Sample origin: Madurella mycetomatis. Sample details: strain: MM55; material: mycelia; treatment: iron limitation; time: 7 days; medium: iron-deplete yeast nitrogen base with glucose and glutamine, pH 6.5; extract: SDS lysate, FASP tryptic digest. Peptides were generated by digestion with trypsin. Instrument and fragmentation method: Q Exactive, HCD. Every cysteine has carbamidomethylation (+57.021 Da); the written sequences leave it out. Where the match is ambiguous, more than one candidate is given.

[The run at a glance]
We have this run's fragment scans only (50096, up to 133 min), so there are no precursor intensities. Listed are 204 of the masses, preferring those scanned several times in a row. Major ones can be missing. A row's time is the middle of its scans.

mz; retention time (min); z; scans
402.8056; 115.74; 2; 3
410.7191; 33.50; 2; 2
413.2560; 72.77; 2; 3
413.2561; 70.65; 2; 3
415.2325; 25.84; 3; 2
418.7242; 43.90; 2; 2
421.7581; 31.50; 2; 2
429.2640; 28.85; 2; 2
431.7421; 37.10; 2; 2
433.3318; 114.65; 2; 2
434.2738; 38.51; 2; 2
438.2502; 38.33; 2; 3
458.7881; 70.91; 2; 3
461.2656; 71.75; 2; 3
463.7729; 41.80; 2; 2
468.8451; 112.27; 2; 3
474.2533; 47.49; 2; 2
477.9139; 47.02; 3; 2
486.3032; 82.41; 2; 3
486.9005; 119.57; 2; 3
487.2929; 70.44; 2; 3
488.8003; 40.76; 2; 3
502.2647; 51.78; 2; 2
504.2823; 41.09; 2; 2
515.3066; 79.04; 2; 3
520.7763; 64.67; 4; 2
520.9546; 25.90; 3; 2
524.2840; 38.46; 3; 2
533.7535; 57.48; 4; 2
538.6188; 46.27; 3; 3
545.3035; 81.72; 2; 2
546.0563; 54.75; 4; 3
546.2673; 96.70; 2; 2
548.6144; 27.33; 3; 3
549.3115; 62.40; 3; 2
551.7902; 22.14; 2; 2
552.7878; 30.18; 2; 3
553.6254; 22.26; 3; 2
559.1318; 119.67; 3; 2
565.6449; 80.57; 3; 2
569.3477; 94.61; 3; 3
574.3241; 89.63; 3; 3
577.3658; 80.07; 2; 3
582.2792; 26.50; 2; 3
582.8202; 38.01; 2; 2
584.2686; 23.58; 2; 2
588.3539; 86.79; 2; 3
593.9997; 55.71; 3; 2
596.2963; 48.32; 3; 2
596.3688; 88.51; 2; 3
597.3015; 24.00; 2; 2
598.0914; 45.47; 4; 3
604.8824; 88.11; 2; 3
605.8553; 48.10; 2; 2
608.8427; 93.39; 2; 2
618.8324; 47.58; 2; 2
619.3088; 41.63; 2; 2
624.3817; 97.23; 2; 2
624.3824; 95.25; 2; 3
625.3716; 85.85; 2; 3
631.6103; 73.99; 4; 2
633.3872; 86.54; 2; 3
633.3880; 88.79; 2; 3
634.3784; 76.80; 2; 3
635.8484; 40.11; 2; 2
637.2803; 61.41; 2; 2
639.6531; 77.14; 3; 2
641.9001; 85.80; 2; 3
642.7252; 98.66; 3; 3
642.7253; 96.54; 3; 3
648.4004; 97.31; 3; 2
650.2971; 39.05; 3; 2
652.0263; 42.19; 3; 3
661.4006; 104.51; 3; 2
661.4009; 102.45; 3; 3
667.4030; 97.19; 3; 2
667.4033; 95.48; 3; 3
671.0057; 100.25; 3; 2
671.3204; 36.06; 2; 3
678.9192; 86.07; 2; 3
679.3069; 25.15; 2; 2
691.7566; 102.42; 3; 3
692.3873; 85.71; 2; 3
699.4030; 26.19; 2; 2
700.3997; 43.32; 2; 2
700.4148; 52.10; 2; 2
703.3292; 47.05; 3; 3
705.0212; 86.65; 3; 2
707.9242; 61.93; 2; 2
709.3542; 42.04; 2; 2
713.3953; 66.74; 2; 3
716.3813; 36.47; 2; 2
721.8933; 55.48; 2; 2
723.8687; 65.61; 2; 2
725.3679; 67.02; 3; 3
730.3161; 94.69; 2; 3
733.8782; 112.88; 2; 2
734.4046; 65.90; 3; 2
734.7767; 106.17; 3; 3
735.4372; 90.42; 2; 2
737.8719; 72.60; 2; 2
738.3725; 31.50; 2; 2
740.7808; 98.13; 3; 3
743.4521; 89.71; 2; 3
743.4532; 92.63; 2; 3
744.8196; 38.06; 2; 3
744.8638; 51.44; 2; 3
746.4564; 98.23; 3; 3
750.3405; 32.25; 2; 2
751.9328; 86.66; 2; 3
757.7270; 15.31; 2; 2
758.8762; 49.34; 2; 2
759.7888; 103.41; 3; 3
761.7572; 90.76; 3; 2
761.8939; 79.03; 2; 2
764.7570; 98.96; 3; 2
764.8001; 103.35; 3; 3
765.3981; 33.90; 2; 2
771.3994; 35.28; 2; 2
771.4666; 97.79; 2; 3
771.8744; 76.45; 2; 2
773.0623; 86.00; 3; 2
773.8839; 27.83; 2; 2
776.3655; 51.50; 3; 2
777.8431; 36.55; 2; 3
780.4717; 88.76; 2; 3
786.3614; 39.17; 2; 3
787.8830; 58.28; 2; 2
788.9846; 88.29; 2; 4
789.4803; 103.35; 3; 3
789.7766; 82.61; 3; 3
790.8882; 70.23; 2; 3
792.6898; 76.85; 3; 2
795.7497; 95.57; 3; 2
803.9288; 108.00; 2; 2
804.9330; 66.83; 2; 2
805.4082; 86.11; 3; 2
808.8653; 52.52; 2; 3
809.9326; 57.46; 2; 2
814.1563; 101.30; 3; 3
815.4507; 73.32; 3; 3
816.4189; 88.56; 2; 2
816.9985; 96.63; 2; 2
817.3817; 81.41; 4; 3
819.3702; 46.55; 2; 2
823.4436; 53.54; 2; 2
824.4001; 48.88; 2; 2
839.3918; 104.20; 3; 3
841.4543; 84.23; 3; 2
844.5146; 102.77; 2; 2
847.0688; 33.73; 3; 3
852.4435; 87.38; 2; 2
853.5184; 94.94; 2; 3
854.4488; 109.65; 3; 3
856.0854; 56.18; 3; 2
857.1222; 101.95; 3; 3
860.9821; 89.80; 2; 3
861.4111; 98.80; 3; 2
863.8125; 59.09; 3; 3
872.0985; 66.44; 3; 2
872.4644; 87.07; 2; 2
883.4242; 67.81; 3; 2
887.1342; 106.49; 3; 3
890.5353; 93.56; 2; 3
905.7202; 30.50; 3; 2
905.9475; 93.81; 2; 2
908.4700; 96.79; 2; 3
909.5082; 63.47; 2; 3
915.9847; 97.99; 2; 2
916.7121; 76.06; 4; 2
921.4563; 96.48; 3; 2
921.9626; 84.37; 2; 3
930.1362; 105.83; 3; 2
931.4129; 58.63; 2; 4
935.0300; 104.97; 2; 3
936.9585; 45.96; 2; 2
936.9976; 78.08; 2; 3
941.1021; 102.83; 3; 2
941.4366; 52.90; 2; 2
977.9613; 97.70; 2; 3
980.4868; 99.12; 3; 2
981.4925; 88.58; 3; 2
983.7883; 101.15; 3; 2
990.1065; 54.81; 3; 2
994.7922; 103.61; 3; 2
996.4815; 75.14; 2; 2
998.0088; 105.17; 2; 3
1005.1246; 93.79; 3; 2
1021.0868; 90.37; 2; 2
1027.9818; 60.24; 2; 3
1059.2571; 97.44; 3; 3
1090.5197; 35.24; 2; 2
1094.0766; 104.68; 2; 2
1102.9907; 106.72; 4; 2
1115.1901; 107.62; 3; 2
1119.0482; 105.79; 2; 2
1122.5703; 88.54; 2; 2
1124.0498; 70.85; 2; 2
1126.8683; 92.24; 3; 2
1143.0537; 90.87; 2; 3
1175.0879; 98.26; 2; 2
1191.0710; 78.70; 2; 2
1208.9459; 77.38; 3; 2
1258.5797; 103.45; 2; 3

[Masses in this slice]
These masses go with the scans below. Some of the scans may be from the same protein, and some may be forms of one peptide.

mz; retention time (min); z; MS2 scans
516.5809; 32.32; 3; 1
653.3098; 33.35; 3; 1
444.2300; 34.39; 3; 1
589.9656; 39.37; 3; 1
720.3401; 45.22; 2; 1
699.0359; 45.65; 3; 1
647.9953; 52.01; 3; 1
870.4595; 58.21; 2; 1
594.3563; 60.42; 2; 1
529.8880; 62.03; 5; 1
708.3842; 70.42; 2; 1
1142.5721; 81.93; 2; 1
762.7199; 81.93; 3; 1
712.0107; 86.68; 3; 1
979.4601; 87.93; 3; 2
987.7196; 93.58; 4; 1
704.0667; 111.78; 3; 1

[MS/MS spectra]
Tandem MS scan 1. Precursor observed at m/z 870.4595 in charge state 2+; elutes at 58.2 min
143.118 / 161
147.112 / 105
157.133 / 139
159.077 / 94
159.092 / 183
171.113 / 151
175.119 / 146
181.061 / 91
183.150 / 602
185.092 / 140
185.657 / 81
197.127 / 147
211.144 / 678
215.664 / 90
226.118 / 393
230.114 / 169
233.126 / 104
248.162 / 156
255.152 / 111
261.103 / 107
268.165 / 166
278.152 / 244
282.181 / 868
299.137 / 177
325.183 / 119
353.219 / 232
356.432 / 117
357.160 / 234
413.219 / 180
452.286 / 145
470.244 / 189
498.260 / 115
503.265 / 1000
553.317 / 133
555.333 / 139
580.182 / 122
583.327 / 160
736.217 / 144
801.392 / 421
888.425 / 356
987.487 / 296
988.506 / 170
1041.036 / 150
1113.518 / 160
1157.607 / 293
Ranked matches: {"AVPLAMGLVSPSNPQMK": "99%"}
Source protein: 26S proteasome regulatory subunit RPN1 (MMYC01_205928, A0A175W377)
Fragment ions: 143.118 a2+, 147.112 y1+, 171.113 b2+, 268.165 b3+, 278.152 y2+, 282.181 internal-PLA, 299.137 internal-PSN, 357.160 internal-PQM, 413.219 internal-PLAM, 452.286 b5+, 470.244 internal-PLAMG, 503.265 y4+, 555.333 a6+, 583.327 b6+, 801.392 y7+, 888.425 y8+, 987.487 y9+, 1157.607 y11+

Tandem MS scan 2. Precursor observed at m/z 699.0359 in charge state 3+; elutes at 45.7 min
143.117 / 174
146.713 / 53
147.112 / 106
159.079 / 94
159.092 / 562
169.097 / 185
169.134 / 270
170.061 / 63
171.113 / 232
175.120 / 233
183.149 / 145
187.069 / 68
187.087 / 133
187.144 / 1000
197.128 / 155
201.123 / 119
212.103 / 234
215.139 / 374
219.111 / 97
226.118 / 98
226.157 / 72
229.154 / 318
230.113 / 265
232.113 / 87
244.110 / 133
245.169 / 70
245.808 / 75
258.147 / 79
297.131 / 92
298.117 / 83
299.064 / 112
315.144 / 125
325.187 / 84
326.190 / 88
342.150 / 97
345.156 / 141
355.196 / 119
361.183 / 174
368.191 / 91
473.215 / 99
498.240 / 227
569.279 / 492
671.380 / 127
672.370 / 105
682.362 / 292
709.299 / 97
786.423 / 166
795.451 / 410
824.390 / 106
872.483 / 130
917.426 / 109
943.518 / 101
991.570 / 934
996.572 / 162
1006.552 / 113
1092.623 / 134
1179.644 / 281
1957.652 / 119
Ranked matches: {"TITGWQTQSTPVLLAHGER": "99%"}
Source protein: 26S proteasome regulatory subunit RPN1 (MMYC01_205928, A0A175W377)
Fragment ions: 159.092 imm(W), 175.120 y1+, 187.144 a2+, 197.128 b2-H2O+, 212.103 internal-QT-H2O, 215.139 b2+, 230.113 internal-QT, 244.110 internal-GW, 315.144 internal-WQ, 345.156 internal-TGW, 355.196 b4-H2O+, 361.183 y3+, 473.215 internal-TGWQ, 498.240 y4+, 569.279 y5+, 682.362 y6+, 795.451 y7+, 991.570 y9+, 1092.623 y10+, 1179.644 y11+

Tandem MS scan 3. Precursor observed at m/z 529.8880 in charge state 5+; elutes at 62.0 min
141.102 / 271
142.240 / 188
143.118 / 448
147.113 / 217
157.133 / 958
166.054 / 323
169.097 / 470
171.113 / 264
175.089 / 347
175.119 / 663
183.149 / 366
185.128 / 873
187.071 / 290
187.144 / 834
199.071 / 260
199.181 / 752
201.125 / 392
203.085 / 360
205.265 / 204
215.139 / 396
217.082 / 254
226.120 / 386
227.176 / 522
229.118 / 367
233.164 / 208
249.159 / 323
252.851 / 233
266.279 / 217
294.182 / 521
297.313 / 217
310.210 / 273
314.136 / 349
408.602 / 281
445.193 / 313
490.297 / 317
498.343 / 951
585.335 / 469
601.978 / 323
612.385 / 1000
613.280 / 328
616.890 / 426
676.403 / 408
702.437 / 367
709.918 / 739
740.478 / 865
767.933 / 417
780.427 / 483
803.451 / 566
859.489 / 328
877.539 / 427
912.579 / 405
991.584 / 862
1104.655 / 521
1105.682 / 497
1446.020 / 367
Ranked matches: {"LDSEPAMALLADADKLNHKNPLIR": "99%"}
Source protein: 26S proteasome regulatory subunit RPN1 (MMYC01_205928, A0A175W377)
Fragment ions: 175.119 y1+, 201.125 a2+, 229.118 b2+, 314.136 internal-SEP, 445.193 b4+, 498.343 y4+, 612.385 y5+, 613.280 b6+, 616.890 y10++, 709.918 y12++, 740.478 y6+, 859.489 y15++, 877.539 y7+, 991.584 y8+, 1104.655 y9+

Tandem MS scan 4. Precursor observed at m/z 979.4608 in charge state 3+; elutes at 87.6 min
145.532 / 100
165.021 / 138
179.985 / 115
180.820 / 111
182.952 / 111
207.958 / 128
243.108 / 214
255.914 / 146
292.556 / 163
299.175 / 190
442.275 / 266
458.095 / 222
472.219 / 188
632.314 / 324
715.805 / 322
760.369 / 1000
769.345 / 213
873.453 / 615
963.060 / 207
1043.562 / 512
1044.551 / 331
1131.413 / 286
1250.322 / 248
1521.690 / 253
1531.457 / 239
Ranked matches: {"YSHDN(deam)DNDVALNAIFAMGLLGAGTNNAR as its M+1 isotope": "20%", "YSHDNDN(deam)DVALNAIFAMGLLGAGTNNAR as its M+1 isotope": "20%", "YSHDNDNDVALN(deam)AIFAMGLLGAGTNNAR as its M+1 isotope": "20%"}
Source protein: 26S proteasome regulatory subunit RPN1 (MMYC01_205928, A0A175W377), if the peptide is right
Fragment ions, taking the likeliest candidate: 299.175 internal-ALN, 632.314 y6+, 715.805 b13++, 760.369 y8+, 873.453 y9+, 1043.562 y11+

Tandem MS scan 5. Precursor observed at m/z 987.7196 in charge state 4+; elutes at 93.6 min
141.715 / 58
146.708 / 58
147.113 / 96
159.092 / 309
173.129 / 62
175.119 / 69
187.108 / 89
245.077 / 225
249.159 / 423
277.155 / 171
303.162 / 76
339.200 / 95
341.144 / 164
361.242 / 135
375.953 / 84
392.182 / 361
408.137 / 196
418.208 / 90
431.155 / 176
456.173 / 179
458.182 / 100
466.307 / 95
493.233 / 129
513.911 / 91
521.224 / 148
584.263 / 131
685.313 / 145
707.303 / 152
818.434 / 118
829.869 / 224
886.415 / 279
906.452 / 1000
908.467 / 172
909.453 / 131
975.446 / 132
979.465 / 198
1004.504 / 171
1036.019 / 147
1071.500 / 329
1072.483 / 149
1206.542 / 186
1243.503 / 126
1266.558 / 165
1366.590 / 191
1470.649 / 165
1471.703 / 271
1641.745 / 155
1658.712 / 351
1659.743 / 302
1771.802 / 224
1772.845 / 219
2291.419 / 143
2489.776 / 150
Ranked matches: {"LYDEWPAGDDKTSLADVLSVIGMTYSDEDRQDTLK as its M+1 isotope": "90%"}
Source protein: 26S proteasome regulatory subunit RPN1 (MMYC01_205928, A0A175W377)
Fragment ions: 147.113 y1+, 159.092 imm(W), 249.159 a2+, 277.155 b2+, 341.144 internal-PAGD, 361.242 y3+, 392.182 b3+, 408.137 internal-YDE, 431.155 internal-DEW, 456.173 internal-PAGDD, 521.224 b4+, 584.263 internal-PAGDDK, 685.313 y11++, 707.303 b5+, 829.869 y14++, 886.415 y15++, 979.465 y17++, 1004.504 y8+, 1036.019 y18++, 1206.542 y10+, 1470.649 y12+, 1658.712 y14+, 1771.802 y15+

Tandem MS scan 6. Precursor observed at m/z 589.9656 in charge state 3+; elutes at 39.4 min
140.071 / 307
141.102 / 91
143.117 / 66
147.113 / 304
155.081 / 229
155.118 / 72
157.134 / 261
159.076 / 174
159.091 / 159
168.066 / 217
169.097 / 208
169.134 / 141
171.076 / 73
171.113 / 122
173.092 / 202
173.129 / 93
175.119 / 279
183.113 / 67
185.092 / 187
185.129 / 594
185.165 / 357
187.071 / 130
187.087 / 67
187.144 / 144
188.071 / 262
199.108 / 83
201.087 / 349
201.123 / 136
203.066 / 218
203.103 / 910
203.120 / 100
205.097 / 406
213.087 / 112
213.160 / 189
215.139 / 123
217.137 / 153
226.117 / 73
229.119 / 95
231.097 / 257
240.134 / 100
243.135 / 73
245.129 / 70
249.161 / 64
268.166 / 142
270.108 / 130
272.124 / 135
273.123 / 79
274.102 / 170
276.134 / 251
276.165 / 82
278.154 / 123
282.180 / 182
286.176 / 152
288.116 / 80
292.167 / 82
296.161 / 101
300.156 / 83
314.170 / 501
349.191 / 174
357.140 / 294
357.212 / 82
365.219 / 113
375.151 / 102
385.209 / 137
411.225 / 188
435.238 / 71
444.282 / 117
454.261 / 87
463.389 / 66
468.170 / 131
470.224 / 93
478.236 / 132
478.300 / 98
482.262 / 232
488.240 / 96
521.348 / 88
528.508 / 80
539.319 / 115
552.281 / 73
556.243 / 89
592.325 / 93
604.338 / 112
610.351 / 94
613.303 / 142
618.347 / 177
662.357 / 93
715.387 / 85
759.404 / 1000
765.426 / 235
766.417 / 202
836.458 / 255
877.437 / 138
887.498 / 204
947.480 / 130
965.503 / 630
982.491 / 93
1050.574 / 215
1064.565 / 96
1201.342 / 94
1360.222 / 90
Ranked matches: {"TESDATLYKPALEAMK": "99%"}
Source protein: 26S proteasome regulatory subunit RPN1 (MMYC01_205928, A0A175W377)
Fragment ions: 147.113 y1+, 203.103 a2+, 213.087 b2-H2O+, 231.097 b2+, 268.166 internal-ATL-H2O, 274.102 internal-SDA, 278.154 y2+, 282.180 internal-PAL, 286.176 internal-ATL, 296.161 y5++, 314.170 internal-ALE, 349.191 y3+, 375.151 internal-SDAT, 385.209 internal-ALEA, 411.225 internal-PALE, 478.236 y4+, 482.262 internal-PALEA, 613.303 internal-PALEAM, 662.357 y6+, 759.404 y7+, 887.498 y8+, 1050.574 y9+

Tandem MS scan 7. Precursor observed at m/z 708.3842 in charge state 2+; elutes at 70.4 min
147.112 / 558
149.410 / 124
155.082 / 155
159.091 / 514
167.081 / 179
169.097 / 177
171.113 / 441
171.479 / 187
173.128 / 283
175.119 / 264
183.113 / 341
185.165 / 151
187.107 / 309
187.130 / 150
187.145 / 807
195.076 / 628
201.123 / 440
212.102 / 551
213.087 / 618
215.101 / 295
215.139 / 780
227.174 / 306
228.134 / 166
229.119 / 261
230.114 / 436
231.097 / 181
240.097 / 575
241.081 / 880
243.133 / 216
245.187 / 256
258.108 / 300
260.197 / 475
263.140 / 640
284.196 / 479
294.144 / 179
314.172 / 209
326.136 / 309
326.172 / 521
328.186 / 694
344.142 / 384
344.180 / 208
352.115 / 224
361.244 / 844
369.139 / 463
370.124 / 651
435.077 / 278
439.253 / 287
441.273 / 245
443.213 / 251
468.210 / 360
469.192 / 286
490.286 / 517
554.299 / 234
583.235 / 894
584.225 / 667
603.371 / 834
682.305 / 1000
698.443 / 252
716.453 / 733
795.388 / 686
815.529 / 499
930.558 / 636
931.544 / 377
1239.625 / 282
Ranked matches: {"QEEVDVILETLK": "99%"}
Source protein: 26S proteasome regulatory subunit RPN1 (MMYC01_205928, A0A175W377)
Fragment ions: 147.112 y1+, 187.107 internal-VD-CO, 187.145 internal-TL-CO, 201.123 internal-EV-CO, 213.087 internal-ET-H2O, 215.101 internal-VD, 215.139 internal-TL, 227.174 internal-IL, 229.119 internal-EV, 230.114 a2+, 231.097 internal-ET, 240.097 b2-H2O+, 241.081 b2-NH3+, 243.133 internal-LE, 258.108 b2+, 260.197 y2+, 314.172 internal-VDV, 326.136 internal-EVD-H2O, 326.172 internal-LET-H2O, 328.186 internal-DVI, 344.142 internal-EVD, 344.180 internal-LET, 361.244 y3+, 369.139 b3-H2O+, 370.124 b3-NH3+, 441.273 internal-DVIL, 443.213 internal-EVDV, 468.210 b4-H2O+, 469.192 b4-NH3+, 490.286 y4+, 583.235 b5-H2O+, 603.371 y5+, 682.305 b6-H2O+, 698.443 y6-H2O+, 716.453 y6+, 795.388 b7-H2O+, 815.529 y7+, 930.558 y8+

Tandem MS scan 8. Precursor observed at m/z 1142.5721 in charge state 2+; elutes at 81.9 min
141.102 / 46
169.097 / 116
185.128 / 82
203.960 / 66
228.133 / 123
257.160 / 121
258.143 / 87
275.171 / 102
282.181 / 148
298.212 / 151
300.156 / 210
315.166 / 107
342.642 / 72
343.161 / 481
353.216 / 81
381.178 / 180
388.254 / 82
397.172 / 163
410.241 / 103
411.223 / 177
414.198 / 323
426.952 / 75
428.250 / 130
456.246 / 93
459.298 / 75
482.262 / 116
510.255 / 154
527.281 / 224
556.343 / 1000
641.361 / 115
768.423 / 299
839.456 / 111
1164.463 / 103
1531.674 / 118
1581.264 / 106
Ranked matches: {"LNDLALIEADFDDAPDPALQK": "99%"}
Source protein: 26S proteasome regulatory subunit RPN1 (MMYC01_205928, A0A175W377)
Fragment ions: 141.102 internal-AP-CO, 169.097 internal-AP, 185.128 internal-LA, 228.133 b2+, 257.160 y2-H2O+, 258.143 y2-NH3+, 275.171 y2+, 282.181 internal-PAL, 298.212 internal-LAL, 300.156 internal-DLA, 315.166 a3+, 343.161 b3+, 381.178 internal-APDP, 388.254 y3+, 410.241 internal-PALQ, 414.198 internal-NDLA, 428.250 a4+, 456.246 b4+, 510.255 b5-NH3+, 527.281 b5+, 556.343 y5+, 768.423 y7+, 839.456 y8+, 1531.674 y14+

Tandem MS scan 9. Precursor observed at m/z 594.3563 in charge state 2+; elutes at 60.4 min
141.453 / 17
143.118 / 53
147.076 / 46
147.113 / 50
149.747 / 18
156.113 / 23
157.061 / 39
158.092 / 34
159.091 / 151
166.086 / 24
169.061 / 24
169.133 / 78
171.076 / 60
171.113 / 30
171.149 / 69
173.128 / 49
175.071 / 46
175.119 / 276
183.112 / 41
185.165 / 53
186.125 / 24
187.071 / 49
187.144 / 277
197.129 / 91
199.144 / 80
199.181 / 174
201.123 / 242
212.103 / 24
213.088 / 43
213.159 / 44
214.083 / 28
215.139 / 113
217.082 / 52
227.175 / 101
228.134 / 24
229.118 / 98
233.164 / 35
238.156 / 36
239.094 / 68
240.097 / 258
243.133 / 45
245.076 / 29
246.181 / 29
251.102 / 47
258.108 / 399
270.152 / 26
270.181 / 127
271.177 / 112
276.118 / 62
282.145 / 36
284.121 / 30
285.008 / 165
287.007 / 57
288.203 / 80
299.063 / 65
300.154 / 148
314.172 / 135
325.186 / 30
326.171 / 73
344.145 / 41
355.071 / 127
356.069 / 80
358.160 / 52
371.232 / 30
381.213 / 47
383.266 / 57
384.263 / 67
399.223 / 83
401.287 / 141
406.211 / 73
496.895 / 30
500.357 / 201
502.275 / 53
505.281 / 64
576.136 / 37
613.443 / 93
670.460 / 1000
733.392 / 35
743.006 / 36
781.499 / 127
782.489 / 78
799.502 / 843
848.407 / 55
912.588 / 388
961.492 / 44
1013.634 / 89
Ranked matches: {"SSTLEGLVILR": "90%"}
Source protein: 26S proteasome regulatory subunit RPN1 (MMYC01_205928, A0A175W377)
Fragment ions: 143.118 internal-GL-CO, 147.076 a2+, 157.061 b2-H2O+, 158.092 y1-NH3+, 169.061 internal-EG-H2O, 171.113 internal-GL, 175.071 b2+, 175.119 y1+, 185.165 internal-LV-CO, 187.071 internal-EG, 187.144 internal-TL-CO, 197.129 internal-TL-H2O, 199.181 internal-IL-CO, 213.159 internal-LV, 215.139 internal-TL, 227.175 internal-IL, 243.133 internal-LE, 258.108 b3-H2O+, 270.181 internal-GLV, 271.177 y2-NH3+, 276.118 b3+, 282.145 internal-LEG-H2O, 288.203 y2+, 300.154 internal-LEG, 383.266 internal-GLVI, 384.263 y3-NH3+, 399.223 internal-EGLV, 401.287 y3+, 500.357 y4+, 613.443 y5+, 670.460 y6+, 781.499 y7-H2O+, 799.502 y7+, 912.588 y8+, 1013.634 y9+

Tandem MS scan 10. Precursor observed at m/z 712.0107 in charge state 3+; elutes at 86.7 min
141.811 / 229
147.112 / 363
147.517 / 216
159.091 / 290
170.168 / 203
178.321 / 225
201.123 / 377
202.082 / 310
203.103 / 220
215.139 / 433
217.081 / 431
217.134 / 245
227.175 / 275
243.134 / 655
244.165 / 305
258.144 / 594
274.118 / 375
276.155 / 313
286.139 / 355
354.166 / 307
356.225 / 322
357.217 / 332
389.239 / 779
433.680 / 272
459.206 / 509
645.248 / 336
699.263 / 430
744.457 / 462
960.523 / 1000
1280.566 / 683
Ranked matches: {"SNQEADAVDLMSELEIIEK": "90%"}
Source protein: 26S proteasome regulatory subunit RPN1 (MMYC01_205928, A0A175W377)
Fragment ions: 147.112 y1+, 202.082 b2+, 258.144 y2-H2O+, 276.155 y2+, 286.139 internal-DAV, 389.239 y3+, 459.206 internal-SELE, 645.248 b6+, 699.263 b7-NH3+, 744.457 y6+, 960.523 y8+

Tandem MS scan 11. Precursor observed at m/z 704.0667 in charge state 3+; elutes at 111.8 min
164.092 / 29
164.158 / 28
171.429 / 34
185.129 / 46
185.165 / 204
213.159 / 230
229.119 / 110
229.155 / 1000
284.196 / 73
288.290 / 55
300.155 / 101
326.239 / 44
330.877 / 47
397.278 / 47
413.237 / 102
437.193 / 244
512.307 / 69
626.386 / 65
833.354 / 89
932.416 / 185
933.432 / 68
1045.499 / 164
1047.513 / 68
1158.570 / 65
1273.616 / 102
Ranked matches: {"IVSDESTAELIDLALVLVPL": "90%"}
Source protein: 26S proteasome regulatory subunit RPN1 (MMYC01_205928, A0A175W377)
Fragment ions: 185.129 internal-LA, 185.165 a2+, 213.159 b2+, 229.119 internal-ID, 229.155 y2+, 284.196 internal-ALV, 300.155 internal-DLA, 397.278 internal-LALV, 413.237 internal-IDLA, 932.416 b9+, 1045.499 b10+, 1158.570 b11+, 1273.616 b12+

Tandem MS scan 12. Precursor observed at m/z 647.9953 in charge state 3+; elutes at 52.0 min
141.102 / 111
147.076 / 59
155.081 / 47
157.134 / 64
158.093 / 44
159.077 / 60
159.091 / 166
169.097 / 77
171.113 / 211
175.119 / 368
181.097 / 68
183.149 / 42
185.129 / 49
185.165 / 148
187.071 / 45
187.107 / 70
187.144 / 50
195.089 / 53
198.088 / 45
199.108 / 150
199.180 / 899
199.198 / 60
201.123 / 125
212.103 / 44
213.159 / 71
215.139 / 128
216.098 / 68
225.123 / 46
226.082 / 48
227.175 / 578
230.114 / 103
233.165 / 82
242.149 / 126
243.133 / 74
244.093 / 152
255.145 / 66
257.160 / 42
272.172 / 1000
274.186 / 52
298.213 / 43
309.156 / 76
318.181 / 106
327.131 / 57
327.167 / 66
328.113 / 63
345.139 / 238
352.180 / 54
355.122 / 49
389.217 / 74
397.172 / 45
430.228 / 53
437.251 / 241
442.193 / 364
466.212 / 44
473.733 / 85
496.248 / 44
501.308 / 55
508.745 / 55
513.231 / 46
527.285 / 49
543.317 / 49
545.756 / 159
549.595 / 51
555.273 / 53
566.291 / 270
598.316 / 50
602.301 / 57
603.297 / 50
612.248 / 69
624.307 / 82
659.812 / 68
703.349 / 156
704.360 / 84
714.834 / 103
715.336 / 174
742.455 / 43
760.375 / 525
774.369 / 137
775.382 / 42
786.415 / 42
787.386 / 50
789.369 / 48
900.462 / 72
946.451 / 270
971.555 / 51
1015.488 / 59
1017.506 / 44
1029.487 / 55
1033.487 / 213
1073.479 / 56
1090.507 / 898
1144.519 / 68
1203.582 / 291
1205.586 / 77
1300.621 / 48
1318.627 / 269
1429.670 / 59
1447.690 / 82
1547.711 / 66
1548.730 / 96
Ranked matches: {"LLAPTQDIGSWGHEYVR": "90%"}
Source protein: 26S proteasome regulatory subunit RPN1 (MMYC01_205928, A0A175W377)
Fragment ions: 141.102 internal-AP-CO, 157.134 internal-LA-CO, 158.093 y1-NH3+, 159.091 imm(W), 169.097 internal-AP, 171.113 internal-IG, 175.119 y1+, 181.097 internal-PT-H2O, 185.129 internal-LA, 195.089 internal-GH, 199.108 internal-PT, 199.180 a2+, 212.103 internal-TQ-H2O, 216.098 internal-QD-CO, 227.175 b2+, 230.114 internal-TQ, 244.093 internal-QD, 257.160 y2-NH3+, 274.186 y2+, 298.213 b3+, 309.156 internal-PTQ-H2O, 327.131 internal-TQD-H2O, 327.167 internal-PTQ, 345.139 internal-TQD, 352.180 y5++, 437.251 y3+, 442.193 internal-PTQD, 473.733 y7++, 545.756 y9++, 566.291 y4+, 602.301 y10++, 659.812 y11++, 703.349 y5+, 714.834 y12-H2O++, 715.336 y12-NH3++, 760.375 y6+, 774.369 y13++, 946.451 y7+, 1015.488 y8-H2O+, 1033.487 y8+, 1073.479 y9-NH3+, 1090.507 y9+, 1203.582 y10+, 1300.621 y11-H2O+, 1318.627 y11+, 1429.670 y12-NH3+, 1547.711 y13+

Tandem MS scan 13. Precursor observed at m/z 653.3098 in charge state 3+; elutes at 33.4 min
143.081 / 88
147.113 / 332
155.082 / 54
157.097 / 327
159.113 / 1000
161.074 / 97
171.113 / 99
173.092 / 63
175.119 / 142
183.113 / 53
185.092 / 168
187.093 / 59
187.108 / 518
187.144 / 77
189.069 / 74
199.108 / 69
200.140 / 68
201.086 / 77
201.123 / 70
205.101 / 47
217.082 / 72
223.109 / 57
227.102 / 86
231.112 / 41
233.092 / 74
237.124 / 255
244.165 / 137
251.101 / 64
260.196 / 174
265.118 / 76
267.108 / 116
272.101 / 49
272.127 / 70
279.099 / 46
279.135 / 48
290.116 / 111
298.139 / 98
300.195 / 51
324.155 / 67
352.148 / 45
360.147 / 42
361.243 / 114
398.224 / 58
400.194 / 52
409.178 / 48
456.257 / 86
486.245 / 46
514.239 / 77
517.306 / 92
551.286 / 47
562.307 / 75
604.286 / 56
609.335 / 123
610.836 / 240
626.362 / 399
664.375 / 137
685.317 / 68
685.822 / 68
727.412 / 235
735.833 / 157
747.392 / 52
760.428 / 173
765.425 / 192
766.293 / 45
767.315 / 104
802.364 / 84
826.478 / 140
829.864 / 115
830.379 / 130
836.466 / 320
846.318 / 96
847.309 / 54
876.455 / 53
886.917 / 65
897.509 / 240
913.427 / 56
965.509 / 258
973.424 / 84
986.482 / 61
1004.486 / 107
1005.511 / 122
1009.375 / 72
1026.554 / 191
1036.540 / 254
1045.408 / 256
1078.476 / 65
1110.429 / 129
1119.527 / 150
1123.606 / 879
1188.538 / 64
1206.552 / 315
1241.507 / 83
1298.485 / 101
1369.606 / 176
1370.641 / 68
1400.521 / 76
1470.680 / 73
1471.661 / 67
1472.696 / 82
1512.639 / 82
Ranked matches: {"SVIGMTYSDEDRQDTLK": "99%"}
Source protein: 26S proteasome regulatory subunit RPN1 (MMYC01_205928, A0A175W377)
Fragment ions: 147.113 y1+, 159.113 a2+, 187.108 b2+, 260.196 y2+, 290.116 internal-GMT, 300.195 b3+, 352.148 internal-TYS, 361.243 y3+, 400.194 internal-DRQ, 685.317 y11++, 685.822 y11++ 13C, 735.833 y12++, 760.428 y6+, 829.864 y14++, 986.482 y8-H2O+, 1004.486 y8+, 1119.527 y9+, 1188.538 y10-H2O+, 1206.552 y10+, 1369.606 y11+, 1470.680 y12+

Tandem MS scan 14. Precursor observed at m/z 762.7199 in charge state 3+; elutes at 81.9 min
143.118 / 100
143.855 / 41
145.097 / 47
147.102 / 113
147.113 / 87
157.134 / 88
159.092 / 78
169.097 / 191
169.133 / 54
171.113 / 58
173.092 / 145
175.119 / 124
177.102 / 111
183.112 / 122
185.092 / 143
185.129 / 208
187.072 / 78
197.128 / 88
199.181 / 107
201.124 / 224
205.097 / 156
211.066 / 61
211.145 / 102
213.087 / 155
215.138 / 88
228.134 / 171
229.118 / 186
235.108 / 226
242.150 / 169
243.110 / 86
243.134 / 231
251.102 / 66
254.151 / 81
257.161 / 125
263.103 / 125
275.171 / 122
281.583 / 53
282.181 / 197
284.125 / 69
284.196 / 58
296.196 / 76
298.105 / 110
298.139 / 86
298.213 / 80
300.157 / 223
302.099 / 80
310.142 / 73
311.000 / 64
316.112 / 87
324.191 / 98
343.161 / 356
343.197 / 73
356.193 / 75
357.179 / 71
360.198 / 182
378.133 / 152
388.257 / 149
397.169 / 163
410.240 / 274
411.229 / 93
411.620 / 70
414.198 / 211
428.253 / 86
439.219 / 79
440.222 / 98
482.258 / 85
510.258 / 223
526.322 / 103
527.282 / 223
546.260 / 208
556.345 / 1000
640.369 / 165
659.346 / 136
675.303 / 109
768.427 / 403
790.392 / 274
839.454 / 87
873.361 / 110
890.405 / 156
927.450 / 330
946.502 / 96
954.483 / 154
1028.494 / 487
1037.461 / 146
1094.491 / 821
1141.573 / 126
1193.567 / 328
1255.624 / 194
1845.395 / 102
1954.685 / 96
Ranked matches: {"LNDLALIEADFDDAPDPALQK as its M+2 isotope": "99%"}
Source protein: 26S proteasome regulatory subunit RPN1 (MMYC01_205928, A0A175W377)
Fragment ions: 147.113 y1+, 228.134 b2+, 257.161 y2-H2O+, 275.171 y2+, 282.181 internal-PAL, 284.125 internal-DAP, 298.105 internal-EAD-H2O, 298.213 internal-LAL, 300.157 internal-DLA, 302.099 internal-DDA, 310.142 internal-PDP, 316.112 internal-EAD, 343.161 b3+, 378.133 internal-DFD, 388.257 y3+, 410.240 internal-PALQ, 411.229 y8-H2O++, 414.198 internal-NDLA, 439.219 b4-NH3+, 510.258 b5-NH3+, 527.282 b5+, 556.345 y5+, 640.369 b6+, 768.427 y7+, 839.454 y8+, 954.483 y9+

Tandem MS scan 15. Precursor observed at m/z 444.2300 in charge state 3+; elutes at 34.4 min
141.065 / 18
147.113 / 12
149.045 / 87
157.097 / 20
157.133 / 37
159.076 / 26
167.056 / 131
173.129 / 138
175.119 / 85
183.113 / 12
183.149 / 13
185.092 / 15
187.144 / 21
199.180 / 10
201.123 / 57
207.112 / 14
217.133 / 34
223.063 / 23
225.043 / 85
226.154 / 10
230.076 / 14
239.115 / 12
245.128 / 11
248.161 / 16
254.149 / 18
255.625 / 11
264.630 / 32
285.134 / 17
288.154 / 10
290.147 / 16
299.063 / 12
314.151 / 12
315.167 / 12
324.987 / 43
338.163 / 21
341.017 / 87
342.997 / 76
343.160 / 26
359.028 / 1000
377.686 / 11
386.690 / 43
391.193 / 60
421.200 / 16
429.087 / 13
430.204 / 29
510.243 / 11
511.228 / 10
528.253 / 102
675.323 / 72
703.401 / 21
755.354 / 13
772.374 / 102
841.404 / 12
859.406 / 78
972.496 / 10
Ranked matches: {"GTLSISPFHTDR": "99%"}
Source protein: 26S proteasome regulatory subunit RPN1 (MMYC01_205928, A0A175W377)
Fragment ions: 141.065 b2-H2O+, 159.076 b2+, 175.119 y1+, 254.149 b3-H2O+, 255.625 y4-H2O++, 264.630 y4++, 288.154 internal-SIS, 290.147 y2+, 338.163 y5++, 377.686 y6-H2O++, 386.690 y6++, 391.193 y3+, 421.200 y7-H2O++, 430.204 y7++, 510.243 y4-H2O+, 511.228 y4-NH3+, 528.253 y4+, 675.323 y5+, 755.354 y6-NH3+, 772.374 y6+, 841.404 y7-H2O+, 859.406 y7+, 972.496 y8+

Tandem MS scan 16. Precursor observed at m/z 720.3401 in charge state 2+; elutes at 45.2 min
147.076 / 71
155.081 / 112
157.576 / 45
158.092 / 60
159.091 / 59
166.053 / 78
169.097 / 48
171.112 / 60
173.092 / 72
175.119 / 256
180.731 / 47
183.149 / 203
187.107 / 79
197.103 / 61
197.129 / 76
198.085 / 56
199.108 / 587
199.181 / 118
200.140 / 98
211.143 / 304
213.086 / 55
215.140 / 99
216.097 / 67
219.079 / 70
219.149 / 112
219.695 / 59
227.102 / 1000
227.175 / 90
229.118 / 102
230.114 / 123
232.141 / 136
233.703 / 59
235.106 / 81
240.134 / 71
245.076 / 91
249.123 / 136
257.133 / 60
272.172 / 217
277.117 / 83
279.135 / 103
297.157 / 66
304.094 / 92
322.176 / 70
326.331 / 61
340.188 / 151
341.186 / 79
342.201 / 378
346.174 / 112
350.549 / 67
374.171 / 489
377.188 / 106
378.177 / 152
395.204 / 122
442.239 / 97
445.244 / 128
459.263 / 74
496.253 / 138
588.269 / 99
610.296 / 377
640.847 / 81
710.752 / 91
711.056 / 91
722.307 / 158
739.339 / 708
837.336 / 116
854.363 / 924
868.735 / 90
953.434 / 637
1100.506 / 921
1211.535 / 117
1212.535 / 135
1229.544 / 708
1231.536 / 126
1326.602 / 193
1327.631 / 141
Ranked matches: {"LPEFVDENTYGR": "99%"}
Source protein: 26S proteasome regulatory subunit RPN1 (MMYC01_205928, A0A175W377)
Fragment ions: 158.092 y1-NH3+, 175.119 y1+, 183.149 a2+, 199.108 internal-PE-CO, 211.143 b2+, 216.097 internal-NT, 227.102 internal-PE, 232.141 y2+, 245.076 internal-DE, 249.123 internal-EF-CO, 277.117 internal-EF, 322.176 b3-H2O+, 340.188 b3+, 374.171 internal-PEF, 378.177 y3-NH3+, 395.204 y3+, 496.253 y4+, 588.269 internal-PEFVD, 610.296 y5+, 722.307 y6-NH3+, 739.339 y6+, 837.336 y7-NH3+, 854.363 y7+, 953.434 y8+, 1100.506 y9+, 1211.535 y10-H2O+, 1212.535 y10-H2O+ 13C, 1229.544 y10+, 1326.602 y11+

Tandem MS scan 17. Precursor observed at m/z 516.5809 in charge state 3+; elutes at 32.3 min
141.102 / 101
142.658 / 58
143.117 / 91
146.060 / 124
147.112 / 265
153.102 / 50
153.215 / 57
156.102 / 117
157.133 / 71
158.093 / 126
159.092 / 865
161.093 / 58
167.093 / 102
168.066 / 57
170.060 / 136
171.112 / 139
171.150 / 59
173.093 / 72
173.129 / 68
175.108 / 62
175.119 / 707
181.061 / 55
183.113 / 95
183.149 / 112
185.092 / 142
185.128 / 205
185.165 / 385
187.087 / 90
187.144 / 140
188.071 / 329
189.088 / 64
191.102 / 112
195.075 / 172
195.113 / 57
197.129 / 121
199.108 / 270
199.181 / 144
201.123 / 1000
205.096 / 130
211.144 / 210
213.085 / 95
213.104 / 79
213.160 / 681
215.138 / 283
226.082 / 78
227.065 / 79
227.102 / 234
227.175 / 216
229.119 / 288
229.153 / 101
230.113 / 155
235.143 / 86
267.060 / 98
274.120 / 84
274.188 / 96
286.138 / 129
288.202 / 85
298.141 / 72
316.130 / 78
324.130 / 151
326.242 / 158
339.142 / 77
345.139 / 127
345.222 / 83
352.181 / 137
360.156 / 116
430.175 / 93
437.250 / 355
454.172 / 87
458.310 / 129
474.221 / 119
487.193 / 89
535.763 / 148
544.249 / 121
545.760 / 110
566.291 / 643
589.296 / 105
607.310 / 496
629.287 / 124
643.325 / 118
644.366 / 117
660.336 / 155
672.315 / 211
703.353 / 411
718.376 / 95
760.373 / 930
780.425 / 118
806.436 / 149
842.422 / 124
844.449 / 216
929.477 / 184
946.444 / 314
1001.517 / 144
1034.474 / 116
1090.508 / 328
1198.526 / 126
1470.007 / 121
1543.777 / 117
Compared with scan 12, this peptide measures about 394.24 Da lighter. Shared peaks include that scan's y3+, y4+, y5+, y5++, y6+, y7+, y9+ and y9++.
Ranked matches: {"TQDIGSWGHEYVR": "99%"}
Source protein: 26S proteasome regulatory subunit RPN1 (MMYC01_205928, A0A175W377)
Fragment ions: 158.093 y1-NH3+, 159.092 imm(W), 175.119 y1+, 213.085 b2-NH3+, 230.113 b2+, 274.188 y2+, 286.138 internal-DIG, 324.130 internal-GHE, 345.139 b3+, 352.181 y5++, 430.175 internal-HEY, 437.250 y3+, 487.193 internal-GHEY, 545.760 y9++, 566.291 y4+, 703.353 y5+, 760.373 y6+, 946.444 y7+, 1090.508 y9+

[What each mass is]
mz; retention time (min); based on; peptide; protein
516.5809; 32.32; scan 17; TQDIGSWGHEYVR; 26S proteasome regulatory subunit RPN1 (A0A175W377)
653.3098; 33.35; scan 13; SVIGMTYSDEDRQDTLK; 26S proteasome regulatory subunit RPN1 (A0A175W377)
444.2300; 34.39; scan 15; GTLSISPFHTDR; 26S proteasome regulatory subunit RPN1 (A0A175W377)
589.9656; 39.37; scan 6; TESDATLYKPALEAMK; 26S proteasome regulatory subunit RPN1 (A0A175W377)
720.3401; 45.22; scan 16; LPEFVDENTYGR; 26S proteasome regulatory subunit RPN1 (A0A175W377)
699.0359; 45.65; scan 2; TITGWQTQSTPVLLAHGER; 26S proteasome regulatory subunit RPN1 (A0A175W377)
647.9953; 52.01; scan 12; LLAPTQDIGSWGHEYVR; 26S proteasome regulatory subunit RPN1 (A0A175W377)
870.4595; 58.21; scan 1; AVPLAMGLVSPSNPQMK; 26S proteasome regulatory subunit RPN1 (A0A175W377)
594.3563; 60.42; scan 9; SSTLEGLVILR; 26S proteasome regulatory subunit RPN1 (A0A175W377)
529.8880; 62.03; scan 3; LDSEPAMALLADADKLNHKNPLIR; 26S proteasome regulatory subunit RPN1 (A0A175W377)
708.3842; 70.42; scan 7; QEEVDVILETLK; 26S proteasome regulatory subunit RPN1 (A0A175W377)
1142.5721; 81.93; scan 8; LNDLALIEADFDDAPDPALQK; 26S proteasome regulatory subunit RPN1 (A0A175W377)
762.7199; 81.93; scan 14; LNDLALIEADFDDAPDPALQK as its M+2 isotope; 26S proteasome regulatory subunit RPN1 (A0A175W377)
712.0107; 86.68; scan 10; SNQEADAVDLMSELEIIEK; 26S proteasome regulatory subunit RPN1 (A0A175W377)
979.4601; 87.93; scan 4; YSHDN(deam)DNDVALNAIFAMGLLGAGTNNAR as its M+1 isotope (only a guess); 26S proteasome regulatory subunit RPN1 (A0A175W377), if the peptide is right
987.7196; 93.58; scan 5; LYDEWPAGDDKTSLADVLSVIGMTYSDEDRQDTLK as its M+1 isotope; 26S proteasome regulatory subunit RPN1 (A0A175W377)
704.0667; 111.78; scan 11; IVSDESTAELIDLALVLVPL; 26S proteasome regulatory subunit RPN1 (A0A175W377)

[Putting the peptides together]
- Scans 1, 2, 3, 5, 6, 7, 8, 9, 10, 11, 12, 13, 14, 15, 16 and 17: 15 peptides of 26S proteasome regulatory subunit RPN1 (MMYC01_205928, A0A175W377). These scans cover residues 72-87, 117-151, 154-170, 184-203, 207-237, 281-301, 467-490, 583-594, 685-701, 770-781, 857-875 and 887-897 of its 906 residues. Scan 4 may belong here too.